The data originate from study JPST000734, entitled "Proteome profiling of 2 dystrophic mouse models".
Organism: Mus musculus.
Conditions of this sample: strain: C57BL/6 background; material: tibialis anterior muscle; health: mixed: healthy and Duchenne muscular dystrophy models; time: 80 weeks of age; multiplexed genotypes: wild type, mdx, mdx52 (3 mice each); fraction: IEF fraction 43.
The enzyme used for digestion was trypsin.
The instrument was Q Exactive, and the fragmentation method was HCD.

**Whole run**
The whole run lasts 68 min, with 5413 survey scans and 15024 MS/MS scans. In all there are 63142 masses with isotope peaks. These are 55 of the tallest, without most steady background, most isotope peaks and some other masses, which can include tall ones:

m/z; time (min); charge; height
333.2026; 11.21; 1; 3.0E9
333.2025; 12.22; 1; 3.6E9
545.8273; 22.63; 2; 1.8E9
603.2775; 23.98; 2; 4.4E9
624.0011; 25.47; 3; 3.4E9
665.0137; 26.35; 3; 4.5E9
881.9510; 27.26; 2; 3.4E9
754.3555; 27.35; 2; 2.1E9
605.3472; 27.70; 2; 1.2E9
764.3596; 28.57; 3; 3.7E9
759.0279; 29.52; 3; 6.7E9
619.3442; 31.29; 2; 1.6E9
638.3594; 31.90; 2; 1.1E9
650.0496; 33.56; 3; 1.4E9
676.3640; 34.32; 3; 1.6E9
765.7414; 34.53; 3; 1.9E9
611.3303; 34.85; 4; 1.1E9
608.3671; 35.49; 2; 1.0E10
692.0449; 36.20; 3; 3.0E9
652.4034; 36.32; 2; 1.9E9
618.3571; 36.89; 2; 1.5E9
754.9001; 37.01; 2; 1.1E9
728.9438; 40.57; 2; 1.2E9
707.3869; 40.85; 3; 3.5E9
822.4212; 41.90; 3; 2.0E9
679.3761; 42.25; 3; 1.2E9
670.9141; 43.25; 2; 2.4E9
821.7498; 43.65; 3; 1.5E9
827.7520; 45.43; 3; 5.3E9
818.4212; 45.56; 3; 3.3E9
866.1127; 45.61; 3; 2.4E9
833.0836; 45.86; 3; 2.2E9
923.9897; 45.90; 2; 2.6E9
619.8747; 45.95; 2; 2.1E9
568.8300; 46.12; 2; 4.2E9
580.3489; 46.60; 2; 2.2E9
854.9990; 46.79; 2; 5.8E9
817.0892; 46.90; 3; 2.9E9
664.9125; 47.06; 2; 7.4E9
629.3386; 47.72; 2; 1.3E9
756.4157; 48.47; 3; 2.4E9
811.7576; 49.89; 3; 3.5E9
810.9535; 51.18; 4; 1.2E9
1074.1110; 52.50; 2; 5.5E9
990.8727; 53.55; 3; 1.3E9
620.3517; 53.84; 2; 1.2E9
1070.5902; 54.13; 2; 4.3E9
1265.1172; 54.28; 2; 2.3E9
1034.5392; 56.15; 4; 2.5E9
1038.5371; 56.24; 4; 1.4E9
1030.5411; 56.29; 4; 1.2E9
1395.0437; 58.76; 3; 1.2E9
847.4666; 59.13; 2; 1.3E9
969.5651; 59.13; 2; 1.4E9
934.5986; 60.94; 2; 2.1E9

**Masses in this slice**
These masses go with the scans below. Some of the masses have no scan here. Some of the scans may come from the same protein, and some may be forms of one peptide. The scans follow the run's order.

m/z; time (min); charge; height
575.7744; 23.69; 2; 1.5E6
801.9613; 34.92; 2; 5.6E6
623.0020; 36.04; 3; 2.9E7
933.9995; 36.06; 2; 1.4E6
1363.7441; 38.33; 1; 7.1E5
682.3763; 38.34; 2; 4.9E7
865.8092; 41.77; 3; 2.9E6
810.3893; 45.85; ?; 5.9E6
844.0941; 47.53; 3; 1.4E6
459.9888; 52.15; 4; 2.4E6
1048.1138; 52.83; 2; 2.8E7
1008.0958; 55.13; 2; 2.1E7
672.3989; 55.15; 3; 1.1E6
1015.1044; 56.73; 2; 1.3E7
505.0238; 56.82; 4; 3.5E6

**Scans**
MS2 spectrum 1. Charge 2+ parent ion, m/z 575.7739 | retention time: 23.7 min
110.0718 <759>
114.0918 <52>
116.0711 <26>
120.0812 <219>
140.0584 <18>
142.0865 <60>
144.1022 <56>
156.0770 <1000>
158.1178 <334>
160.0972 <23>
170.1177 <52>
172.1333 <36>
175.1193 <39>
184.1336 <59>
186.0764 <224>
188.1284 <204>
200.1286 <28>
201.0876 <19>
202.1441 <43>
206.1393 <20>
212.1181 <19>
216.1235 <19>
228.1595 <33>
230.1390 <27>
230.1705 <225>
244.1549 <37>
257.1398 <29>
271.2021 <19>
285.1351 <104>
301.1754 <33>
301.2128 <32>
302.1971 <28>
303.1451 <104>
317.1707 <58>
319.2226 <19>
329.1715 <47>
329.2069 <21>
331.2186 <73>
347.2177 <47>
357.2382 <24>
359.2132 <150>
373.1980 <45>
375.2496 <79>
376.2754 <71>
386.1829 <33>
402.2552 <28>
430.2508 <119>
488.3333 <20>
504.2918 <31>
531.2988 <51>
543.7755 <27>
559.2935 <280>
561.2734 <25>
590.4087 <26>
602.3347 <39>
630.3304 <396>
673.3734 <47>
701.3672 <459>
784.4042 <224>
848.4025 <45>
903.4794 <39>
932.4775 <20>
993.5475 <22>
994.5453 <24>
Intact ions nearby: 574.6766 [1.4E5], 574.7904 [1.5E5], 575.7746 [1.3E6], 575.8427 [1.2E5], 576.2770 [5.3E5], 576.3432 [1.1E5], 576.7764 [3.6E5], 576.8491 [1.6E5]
Assigned peaks: {"156.0770": "y1 +H", "303.1451": "y2 +F", "359.2132": "b1 +(+229.16)-E", "430.2508": "b2 +A", "559.2935": "b3 +E", "630.3304": "b4 +A", "701.3672": "b5 +A", "848.4025": "b6 +M(+15.99)", "285.1351": "y2-18", "386.1829": "y3-64", "784.4042": "b6-64", "331.2186": "a1", "402.2552": "a2", "531.2988": "a3", "602.3347": "a4", "673.3734": "a5", "543.7755": "precursor-64^2", "201.0876": "AE internal", "110.0718": "immonium H", "120.0812": "immonium F", "230.1705": "whole tag"}
Ranked matches:
1) (+229.16)-EAEAAM(+15.99)FH, probability 99%

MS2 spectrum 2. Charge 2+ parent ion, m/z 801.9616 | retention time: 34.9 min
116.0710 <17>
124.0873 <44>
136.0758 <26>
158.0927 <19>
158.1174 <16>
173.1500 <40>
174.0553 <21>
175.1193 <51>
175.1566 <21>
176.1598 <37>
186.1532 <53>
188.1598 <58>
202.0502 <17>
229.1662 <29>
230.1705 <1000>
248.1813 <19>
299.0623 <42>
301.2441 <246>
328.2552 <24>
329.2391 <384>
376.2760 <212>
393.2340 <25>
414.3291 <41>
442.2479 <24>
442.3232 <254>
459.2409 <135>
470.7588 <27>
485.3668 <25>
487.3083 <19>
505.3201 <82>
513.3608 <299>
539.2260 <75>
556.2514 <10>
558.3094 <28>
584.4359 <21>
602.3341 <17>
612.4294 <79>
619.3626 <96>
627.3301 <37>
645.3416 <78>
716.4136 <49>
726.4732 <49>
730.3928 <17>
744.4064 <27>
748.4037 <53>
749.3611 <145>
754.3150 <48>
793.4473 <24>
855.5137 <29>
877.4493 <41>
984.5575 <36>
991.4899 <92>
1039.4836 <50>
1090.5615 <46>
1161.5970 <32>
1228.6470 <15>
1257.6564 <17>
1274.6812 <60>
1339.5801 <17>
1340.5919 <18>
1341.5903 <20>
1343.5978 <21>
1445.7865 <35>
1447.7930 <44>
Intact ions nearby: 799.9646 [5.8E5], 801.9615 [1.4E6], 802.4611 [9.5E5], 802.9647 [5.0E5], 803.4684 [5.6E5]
Assigned peaks: {"376.2760": "y1 +K(+229.16)", "505.3201": "y2 +E", "619.3626": "y3 +N", "748.4037": "y4 +E", "877.4493": "y5 +Q(+0.98)", "991.4899": "y6 +N", "1090.5615": "y7 +V", "1161.5970": "y8 +A", "1274.6812": "y9 +L", "329.2391": "b1 +(+229.16)-V", "442.3232": "b2 +L", "513.3608": "b3 +A", "612.4294": "b4 +V", "726.4732": "b5 +N", "855.5137": "b6 +Q(+0.98)", "984.5575": "b7 +E", "487.3083": "y2-18", "602.3341": "y3-17", "730.3928": "y4-18", "1257.6564": "y9-17", "301.2441": "a1", "414.3291": "a2", "485.3668": "a3", "584.4359": "a4", "793.4473": "precursor-17^2", "230.1705": "whole tag"}
Ranked matches:
1) (+229.16)-VLAVNQ(+0.98)ENEK(+229.16), probability 99%

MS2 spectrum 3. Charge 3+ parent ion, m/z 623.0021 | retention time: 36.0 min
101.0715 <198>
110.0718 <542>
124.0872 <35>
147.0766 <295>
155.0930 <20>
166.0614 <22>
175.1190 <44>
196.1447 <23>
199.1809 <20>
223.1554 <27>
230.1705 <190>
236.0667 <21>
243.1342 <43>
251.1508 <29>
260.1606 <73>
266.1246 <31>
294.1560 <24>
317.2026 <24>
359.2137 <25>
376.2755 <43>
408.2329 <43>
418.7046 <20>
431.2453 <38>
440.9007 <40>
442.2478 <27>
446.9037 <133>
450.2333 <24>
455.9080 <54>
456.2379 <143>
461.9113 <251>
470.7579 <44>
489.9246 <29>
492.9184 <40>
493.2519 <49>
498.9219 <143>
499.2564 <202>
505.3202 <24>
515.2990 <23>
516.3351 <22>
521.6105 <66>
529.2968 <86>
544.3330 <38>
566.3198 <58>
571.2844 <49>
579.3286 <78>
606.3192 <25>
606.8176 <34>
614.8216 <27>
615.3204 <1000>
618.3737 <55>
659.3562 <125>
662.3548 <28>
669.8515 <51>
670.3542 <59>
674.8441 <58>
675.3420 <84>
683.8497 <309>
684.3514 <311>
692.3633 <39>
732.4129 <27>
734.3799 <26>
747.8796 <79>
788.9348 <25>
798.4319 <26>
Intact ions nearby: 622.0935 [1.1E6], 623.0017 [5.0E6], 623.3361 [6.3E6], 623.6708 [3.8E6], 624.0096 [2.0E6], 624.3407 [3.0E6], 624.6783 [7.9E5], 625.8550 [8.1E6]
Assigned peaks: {"147.0766": "y1 +Q", "260.1606": "y2 +L", "317.2026": "b1 +(+229.16)-S", "431.2453": "b2 +N", "544.3330": "b3 +I", "659.3562": "b4 +D", "408.2329": "b5^2 +R", "529.2968": "b7^2 +LE", "615.3204": "b9^2 +GD", "683.8497": "b10^2 +H", "747.8796": "b11^2 +Q", "243.1342": "y2-17", "798.4319": "b5-17", "606.3192": "b9-18^2", "674.8441": "b10-18^2", "675.3420": "b10-17^2", "516.3351": "a3", "266.1246": "HQ internal", "101.0715": "immonium Q", "110.0718": "immonium H", "230.1705": "whole tag", "606.8176": "b9-18^2+i", "684.3514": "b10^2+i"}
Ranked matches:
1) (+229.16)-SNIDRLEGDHQLLQ, probability 99%

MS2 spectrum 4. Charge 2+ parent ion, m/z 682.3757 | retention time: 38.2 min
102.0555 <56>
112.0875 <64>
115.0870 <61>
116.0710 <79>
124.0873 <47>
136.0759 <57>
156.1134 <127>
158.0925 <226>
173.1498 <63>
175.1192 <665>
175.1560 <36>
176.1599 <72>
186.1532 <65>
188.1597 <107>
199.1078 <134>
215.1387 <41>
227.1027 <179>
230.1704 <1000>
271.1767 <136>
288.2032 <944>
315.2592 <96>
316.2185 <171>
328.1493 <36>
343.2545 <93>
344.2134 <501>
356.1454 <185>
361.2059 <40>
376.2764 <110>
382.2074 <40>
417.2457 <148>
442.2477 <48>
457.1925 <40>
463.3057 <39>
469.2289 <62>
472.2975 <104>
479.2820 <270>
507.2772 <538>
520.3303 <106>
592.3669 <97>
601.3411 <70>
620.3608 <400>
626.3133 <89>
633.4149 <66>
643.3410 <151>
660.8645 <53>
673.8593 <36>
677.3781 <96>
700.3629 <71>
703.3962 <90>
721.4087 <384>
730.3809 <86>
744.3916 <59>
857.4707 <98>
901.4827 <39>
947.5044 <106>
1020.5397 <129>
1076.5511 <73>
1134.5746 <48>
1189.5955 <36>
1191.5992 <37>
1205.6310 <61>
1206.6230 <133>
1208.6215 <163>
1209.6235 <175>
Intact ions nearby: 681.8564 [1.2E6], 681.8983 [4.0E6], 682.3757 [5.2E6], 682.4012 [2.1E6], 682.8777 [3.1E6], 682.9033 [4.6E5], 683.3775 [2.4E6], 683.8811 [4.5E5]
Assigned peaks: {"175.1192": "y1 +R", "288.2032": "y2 +L", "417.2457": "y3 +E", "643.3410": "y5 +PE", "744.3916": "y6 +T", "857.4707": "y7 +I", "1020.5397": "y8 +Y", "344.2134": "b1 +(+229.16)-N", "507.2772": "b2 +Y", "620.3608": "b3 +I", "721.4087": "b4 +T", "947.5044": "b6 +PE", "1076.5511": "b7 +E", "158.0925": "y1-17", "271.1767": "y2-17", "626.3133": "y5-17", "703.3962": "b4-18", "316.2185": "a1", "479.2820": "a2", "592.3669": "a3", "673.8593": "precursor-17^2", "199.1078": "TP internal", "215.1387": "IT internal", "227.1027": "PE internal", "328.1493": "TPE internal", "356.1454": "PEE internal", "457.1925": "TPEE internal", "469.2289": "PEEL internal", "102.0555": "immonium E", "112.0875": "immonium R-17", "136.0759": "immonium Y", "230.1704": "whole tag"}
Ranked matches:
1) (+229.16)-NYITPEELR, probability 99%

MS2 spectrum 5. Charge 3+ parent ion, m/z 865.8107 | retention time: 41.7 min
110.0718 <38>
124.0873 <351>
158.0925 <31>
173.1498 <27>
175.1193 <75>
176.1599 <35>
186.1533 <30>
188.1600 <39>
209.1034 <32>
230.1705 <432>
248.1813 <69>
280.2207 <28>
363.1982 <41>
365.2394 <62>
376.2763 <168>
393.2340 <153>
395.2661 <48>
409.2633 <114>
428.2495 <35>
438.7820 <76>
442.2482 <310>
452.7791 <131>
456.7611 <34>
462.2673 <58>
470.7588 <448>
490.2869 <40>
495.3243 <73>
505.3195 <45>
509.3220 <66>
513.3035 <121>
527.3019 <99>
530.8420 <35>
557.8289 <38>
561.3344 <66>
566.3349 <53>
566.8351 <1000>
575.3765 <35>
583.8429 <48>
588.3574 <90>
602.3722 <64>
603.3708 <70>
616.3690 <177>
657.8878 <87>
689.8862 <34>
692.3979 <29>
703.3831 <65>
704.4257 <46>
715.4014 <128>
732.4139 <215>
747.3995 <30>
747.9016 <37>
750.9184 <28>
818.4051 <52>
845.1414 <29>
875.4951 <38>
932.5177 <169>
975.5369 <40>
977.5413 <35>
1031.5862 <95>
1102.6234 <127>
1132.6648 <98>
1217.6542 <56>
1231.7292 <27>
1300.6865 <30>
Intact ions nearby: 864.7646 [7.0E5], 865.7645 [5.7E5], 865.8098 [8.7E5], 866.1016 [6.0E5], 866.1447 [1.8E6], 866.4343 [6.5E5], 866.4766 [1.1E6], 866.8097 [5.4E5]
Assigned peaks: {"175.1193": "y1 +R", "363.1982": "y3 +ST", "462.2673": "y4 +V", "561.3344": "y5 +V", "875.4951": "y8 +SNI", "932.5177": "y9 +G", "1031.5862": "y10 +V", "1102.6234": "y11 +A", "1217.6542": "y12 +D", "409.2633": "b3^2 +(+229.16)-K(+229.16)TE", "452.7791": "b4^2 +S", "509.3220": "b5^2 +I", "1132.6648": "b6 +D", "566.8351": "b6^2", "1231.7292": "b7 +V", "616.3690": "b7^2", "689.8862": "b8^2 +M(+15.99)", "747.3995": "b9^2 +D", "158.0925": "y1-17", "1300.6865": "y13-64", "557.8289": "b6-18^2", "230.1705": "whole tag", "747.9016": "b9^2+i"}
Ranked matches:
1) (+229.16)-K(+229.16)TESIDVM(+15.99)DAVGSNIVVSTR, probability 99%

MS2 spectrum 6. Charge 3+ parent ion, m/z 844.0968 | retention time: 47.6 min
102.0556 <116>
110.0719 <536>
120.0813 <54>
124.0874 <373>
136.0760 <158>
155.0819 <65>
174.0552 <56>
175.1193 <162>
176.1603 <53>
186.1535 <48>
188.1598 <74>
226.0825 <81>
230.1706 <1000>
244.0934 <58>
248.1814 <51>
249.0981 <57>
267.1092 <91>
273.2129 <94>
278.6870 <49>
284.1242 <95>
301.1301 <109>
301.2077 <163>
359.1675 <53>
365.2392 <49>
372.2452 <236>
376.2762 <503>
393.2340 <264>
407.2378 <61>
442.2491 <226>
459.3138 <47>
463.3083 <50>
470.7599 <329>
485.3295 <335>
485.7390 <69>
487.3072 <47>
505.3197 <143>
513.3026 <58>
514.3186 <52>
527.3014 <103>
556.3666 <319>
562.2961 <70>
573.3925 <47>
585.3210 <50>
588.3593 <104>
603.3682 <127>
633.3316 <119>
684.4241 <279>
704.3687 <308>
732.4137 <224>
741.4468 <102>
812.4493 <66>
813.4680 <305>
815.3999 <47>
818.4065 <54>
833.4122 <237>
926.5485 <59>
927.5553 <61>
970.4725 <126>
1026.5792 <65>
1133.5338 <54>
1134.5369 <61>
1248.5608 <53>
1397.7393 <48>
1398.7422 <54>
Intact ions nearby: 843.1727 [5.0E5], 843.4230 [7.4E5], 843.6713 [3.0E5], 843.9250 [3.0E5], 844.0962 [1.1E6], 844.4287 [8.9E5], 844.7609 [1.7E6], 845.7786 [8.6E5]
Assigned peaks: {"175.1193": "y1 +R", "562.2961": "y5", "633.3316": "y6 +A", "704.3687": "y7 +A", "833.4122": "y8 +E", "970.4725": "y9 +H", "485.7390": "y9^2", "1133.5338": "y10 +Y", "1248.5608": "y11 +D", "301.2077": "b1 +(+229.16)-A", "372.2452": "b2 +A", "485.3295": "b3 +L", "556.3666": "b4 +A", "684.4241": "b5 +Q", "813.4680": "b6 +E", "926.5485": "b7 +L", "1397.7393": "b11", "359.1675": "y3-17", "815.3999": "y8-18", "273.2129": "a1", "226.0825": "NE-18 internal", "244.0934": "NE internal", "249.0981": "HE-18 internal", "267.1092": "HE internal", "301.1301": "YH internal", "102.0556": "immonium E", "110.0719": "immonium H", "136.0760": "immonium Y", "230.1706": "whole tag", "927.5553": "b7+i", "1134.5369": "y10+i", "1398.7422": "b11+i"}
Ranked matches:
1) (+229.16)-AALAQELNELDYHEAASVNSR, probability 99%

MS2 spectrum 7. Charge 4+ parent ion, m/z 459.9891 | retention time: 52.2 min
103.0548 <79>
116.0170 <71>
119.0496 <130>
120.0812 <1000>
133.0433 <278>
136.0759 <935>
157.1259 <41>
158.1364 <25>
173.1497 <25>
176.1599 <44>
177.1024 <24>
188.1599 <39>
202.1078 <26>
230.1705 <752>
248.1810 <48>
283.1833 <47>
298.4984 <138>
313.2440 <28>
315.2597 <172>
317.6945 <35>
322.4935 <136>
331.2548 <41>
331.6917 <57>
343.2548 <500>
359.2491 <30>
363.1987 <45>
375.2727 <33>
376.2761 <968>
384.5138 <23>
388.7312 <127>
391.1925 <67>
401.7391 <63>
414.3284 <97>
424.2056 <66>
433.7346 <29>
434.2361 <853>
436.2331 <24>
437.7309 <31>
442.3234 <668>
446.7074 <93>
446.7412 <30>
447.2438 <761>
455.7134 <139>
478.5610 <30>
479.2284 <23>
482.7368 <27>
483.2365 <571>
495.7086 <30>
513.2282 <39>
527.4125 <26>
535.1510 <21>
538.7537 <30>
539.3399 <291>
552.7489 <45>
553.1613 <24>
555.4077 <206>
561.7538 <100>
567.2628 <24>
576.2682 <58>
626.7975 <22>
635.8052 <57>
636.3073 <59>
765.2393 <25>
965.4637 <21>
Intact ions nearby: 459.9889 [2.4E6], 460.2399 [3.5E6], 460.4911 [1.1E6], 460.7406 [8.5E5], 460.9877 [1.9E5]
Assigned peaks: {"376.2761": "y1 +K(+229.16)", "539.3399": "y2 +Y", "513.2282": "y6^2", "561.7538": "y7^2 +P", "343.2548": "b1 +(+229.16)-L", "442.3234": "b2 +V", "555.4077": "b3 +I", "965.4637": "b6 +C(+57.02)PD(+37.95)", "359.2491": "y1-17", "552.7489": "y7-18^2", "315.2597": "a1", "414.3284": "a2", "527.4125": "a3", "120.0812": "immonium F", "133.0433": "immonium C(cam)", "136.0759": "immonium Y", "230.1705": "whole tag"}
Ranked matches:
1) (+229.16)-LVIC(+57.02)PDEGFYK(+229.16), carrying a calcium ion in place of two protons (+37.947 Da) at an undetermined site, probability 90%

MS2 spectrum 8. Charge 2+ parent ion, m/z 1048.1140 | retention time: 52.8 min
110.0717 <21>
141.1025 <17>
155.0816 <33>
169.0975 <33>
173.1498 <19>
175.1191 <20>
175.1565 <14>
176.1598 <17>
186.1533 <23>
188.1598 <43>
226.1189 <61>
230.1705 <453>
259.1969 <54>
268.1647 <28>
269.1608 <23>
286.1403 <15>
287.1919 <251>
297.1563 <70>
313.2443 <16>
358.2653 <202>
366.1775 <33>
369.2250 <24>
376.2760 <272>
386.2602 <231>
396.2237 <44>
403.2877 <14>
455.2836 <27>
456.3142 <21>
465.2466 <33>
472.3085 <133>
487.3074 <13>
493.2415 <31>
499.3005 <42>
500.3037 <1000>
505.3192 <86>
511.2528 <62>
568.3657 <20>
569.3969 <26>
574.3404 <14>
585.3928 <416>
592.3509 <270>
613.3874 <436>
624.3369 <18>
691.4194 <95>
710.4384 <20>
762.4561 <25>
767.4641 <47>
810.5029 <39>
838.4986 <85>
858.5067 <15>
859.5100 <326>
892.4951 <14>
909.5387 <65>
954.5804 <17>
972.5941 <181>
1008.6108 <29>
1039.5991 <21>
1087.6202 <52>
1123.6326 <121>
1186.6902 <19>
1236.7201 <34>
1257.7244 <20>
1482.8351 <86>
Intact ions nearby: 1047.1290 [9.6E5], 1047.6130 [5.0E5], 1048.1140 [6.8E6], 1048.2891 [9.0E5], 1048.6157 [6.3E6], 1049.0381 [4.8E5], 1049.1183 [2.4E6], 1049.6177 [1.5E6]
Assigned peaks: {"376.2760": "y1 +K(+229.16)", "505.3192": "y2 +E", "592.3509": "y3 +S", "691.4194": "y4 +V", "762.4561": "y5 +A", "859.5100": "y6 +P", "972.5941": "y7 +L", "1087.6202": "y8 +D", "1186.6902": "y9 +V", "1257.7244": "y10 +A", "1482.8351": "y13 +PGA", "287.1919": "b1 +(+229.16)-G", "386.2602": "b2 +V", "500.3037": "b3 +N", "613.3874": "b4 +L", "710.4384": "b5 +P", "767.4641": "b6 +G", "838.4986": "b7 +A", "909.5387": "b8 +A", "1008.6108": "b9 +V", "1123.6326": "b10 +D", "1236.7201": "b11 +L", "487.3074": "y2-18", "574.3404": "y3-18", "954.5804": "y7-18", "259.1969": "a1", "358.2653": "a2", "472.3085": "a3", "585.3928": "a4", "810.5029": "a7", "1039.5991": "precursor-17^2", "141.1025": "PA-28 internal", "155.0816": "PG internal", "169.0975": "PA internal", "226.1189": "PGA internal", "268.1647": "LPG internal", "286.1403": "AVD internal", "297.1563": "PGAA internal", "396.2237": "PGAAV internal", "511.2528": "PGAAVD internal", "230.1705": "whole tag"}
Ranked matches:
1) (+229.16)-GVNLPGAAVDLPAVSEK(+229.16), probability 99%

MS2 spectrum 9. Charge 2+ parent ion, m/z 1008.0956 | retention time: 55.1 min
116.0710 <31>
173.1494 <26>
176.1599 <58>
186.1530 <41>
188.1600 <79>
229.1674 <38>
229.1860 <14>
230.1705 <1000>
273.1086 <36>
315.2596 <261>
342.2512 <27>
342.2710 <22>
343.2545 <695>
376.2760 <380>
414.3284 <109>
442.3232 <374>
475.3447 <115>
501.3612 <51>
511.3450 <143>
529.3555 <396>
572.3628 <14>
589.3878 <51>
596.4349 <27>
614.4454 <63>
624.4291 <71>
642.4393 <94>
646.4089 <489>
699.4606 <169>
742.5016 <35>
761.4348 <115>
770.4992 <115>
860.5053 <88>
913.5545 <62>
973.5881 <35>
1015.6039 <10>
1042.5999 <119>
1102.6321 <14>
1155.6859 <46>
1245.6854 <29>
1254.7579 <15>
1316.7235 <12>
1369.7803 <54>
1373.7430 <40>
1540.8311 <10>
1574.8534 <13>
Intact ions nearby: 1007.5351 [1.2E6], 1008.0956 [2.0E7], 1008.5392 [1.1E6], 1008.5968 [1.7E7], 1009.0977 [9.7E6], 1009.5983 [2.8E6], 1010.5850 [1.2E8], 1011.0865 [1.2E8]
Assigned peaks: {"376.2760": "y1 +K(+229.16)", "1245.6854": "y9", "1316.7235": "y10 +A", "1373.7430": "y11 +G", "343.2545": "b1 +(+229.16)-L", "442.3232": "b2 +V", "529.3555": "b3 +S", "642.4393": "b4 +I", "699.4606": "b5 +G", "770.4992": "b6 +A", "511.3450": "b3-18", "624.4291": "b4-18", "315.2596": "a1", "414.3284": "a2", "501.3612": "a3", "614.4454": "a4", "742.5016": "a6", "230.1705": "whole tag"}
Ranked matches:
1) (+229.16)-LVSIGAEEIVDGNLK(+229.16), probability 99%

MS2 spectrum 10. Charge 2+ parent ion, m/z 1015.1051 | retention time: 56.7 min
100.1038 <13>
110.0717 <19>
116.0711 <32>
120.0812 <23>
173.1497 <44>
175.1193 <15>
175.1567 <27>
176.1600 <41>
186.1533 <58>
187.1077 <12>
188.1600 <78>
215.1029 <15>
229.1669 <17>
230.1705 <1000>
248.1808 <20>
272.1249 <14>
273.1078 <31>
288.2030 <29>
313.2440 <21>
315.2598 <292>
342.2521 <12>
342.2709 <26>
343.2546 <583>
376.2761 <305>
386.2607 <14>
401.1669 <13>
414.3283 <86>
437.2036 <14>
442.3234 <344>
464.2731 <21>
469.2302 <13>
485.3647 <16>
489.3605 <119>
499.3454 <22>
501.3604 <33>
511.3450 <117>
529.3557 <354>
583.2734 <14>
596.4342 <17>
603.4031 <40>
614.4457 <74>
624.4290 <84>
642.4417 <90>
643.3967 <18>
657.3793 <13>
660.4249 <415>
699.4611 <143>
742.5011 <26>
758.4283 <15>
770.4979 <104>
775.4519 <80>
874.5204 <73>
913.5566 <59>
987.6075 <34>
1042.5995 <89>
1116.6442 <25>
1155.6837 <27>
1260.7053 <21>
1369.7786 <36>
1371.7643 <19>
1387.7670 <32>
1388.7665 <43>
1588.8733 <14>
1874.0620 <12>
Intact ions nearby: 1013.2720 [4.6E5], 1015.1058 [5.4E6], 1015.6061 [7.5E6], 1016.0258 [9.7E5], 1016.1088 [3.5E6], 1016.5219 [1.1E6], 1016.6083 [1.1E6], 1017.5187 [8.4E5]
Relative to scan 9, this peptide measures about 14.02 Da heavier. The peaks in common include scan 9's b1, b2, b3, b4, b5, b6 and y1. Moved by the same mass: that scan's y11 to 1387.7670.
Assigned peaks: {"376.2761": "y1 +K(+229.16)", "489.3605": "y2 +L", "603.4031": "y3 +N", "660.4249": "y4 +G", "775.4519": "y5 +D", "874.5204": "y6 +V", "987.6075": "y7 +I", "1116.6442": "y8 +E", "1387.7670": "y11 +GAE(+14.02)", "343.2546": "b1 +(+229.16)-L", "442.3234": "b2 +V", "529.3557": "b3 +S", "642.4417": "b4 +I", "699.4611": "b5 +G", "770.4979": "b6 +A", "913.5566": "b7 +E(+14.02)", "1042.5995": "b8 +E", "1155.6837": "b9 +I", "1369.7786": "b11 +VD", "643.3967": "y4-17", "758.4283": "y5-17", "511.3450": "b3-18", "624.4290": "b4-18", "315.2598": "a1", "414.3283": "a2", "501.3604": "a3", "614.4457": "a4", "742.5011": "a6", "187.1077": "VS internal", "215.1029": "AE(+14.02) internal", "272.1249": "GAE(+14.02) internal", "273.1078": "E(+14.02)E internal", "401.1669": "GAE(+14.02)E internal", "230.1705": "whole tag", "1388.7665": "y11+i"}
Ranked matches:
1) (+229.16)-LVSIGAE(+14.02)EIVDGNLK(+229.16), probability 90%

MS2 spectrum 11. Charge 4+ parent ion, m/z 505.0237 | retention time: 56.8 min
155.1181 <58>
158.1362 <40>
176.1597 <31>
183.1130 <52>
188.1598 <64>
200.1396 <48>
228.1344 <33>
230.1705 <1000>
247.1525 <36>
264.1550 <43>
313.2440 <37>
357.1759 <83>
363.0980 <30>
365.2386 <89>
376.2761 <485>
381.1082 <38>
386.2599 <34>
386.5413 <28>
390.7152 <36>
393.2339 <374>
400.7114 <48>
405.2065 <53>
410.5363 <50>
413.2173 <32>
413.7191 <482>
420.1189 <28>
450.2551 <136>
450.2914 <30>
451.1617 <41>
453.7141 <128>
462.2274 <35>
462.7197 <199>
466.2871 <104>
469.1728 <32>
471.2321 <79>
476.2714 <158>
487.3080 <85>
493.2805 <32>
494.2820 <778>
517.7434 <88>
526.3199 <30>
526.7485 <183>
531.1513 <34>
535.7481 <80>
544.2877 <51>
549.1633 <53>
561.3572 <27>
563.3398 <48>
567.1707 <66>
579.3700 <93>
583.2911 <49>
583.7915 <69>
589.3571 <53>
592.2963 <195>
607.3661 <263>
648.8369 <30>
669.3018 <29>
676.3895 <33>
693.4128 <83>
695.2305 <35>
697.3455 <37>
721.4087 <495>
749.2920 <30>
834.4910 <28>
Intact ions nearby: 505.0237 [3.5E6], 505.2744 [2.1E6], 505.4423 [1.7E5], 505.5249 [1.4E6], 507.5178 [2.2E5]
Assigned peaks: no ion series assigned
Ranked matches: not identified

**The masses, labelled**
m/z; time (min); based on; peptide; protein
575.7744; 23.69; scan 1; (+229.16)-EAEAAM(+15.99)FH; a variant or close relative of Pkm
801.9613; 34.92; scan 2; (+229.16)-VLAVNQ(+0.98)ENEK(+229.16); Actn3
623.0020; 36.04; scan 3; (+229.16)-SNIDRLEGDHQLLQ; Actn3
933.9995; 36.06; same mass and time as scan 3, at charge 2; (+229.16)-SNIDRLEGDHQLLQ; Actn3
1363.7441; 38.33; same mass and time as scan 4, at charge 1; (+229.16)-NYITPEELR; Actn3
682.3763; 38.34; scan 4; (+229.16)-NYITPEELR; Actn3
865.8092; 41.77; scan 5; (+229.16)-K(+229.16)TESIDVM(+15.99)DAVGSNIVVSTR; Ndufs1
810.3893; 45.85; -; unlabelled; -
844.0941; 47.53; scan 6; (+229.16)-AALAQELNELDYHEAASVNSR; Actn3
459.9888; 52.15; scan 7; (+229.16)-LVIC(+57.02)PDEGFYK(+229.16), carrying a calcium ion in place of two protons (+37.947 Da) at an undetermined site; Ube2m
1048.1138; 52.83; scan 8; (+229.16)-GVNLPGAAVDLPAVSEK(+229.16); Pkm
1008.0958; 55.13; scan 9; (+229.16)-LVSIGAEEIVDGNLK(+229.16); Actn3
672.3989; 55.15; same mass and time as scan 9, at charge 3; (+229.16)-LVSIGAEEIVDGNLK(+229.16); Actn3
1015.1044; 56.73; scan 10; (+229.16)-LVSIGAE(+14.02)EIVDGNLK(+229.16); Actn3
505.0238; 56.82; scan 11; unlabelled; -

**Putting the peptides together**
- Scans 1 and 8: 2 peptides of Pyruvate kinase PKM (Pkm, P52480) or of its close relatives.
- Scans 2, 3, 4, 6, 9 and 10: 5 peptides of Alpha-actinin-3 (Actn3, O88990). These scans cover residues 120-134, 278-287, 468-488, 696-709 and 849-857 of its 900 residues.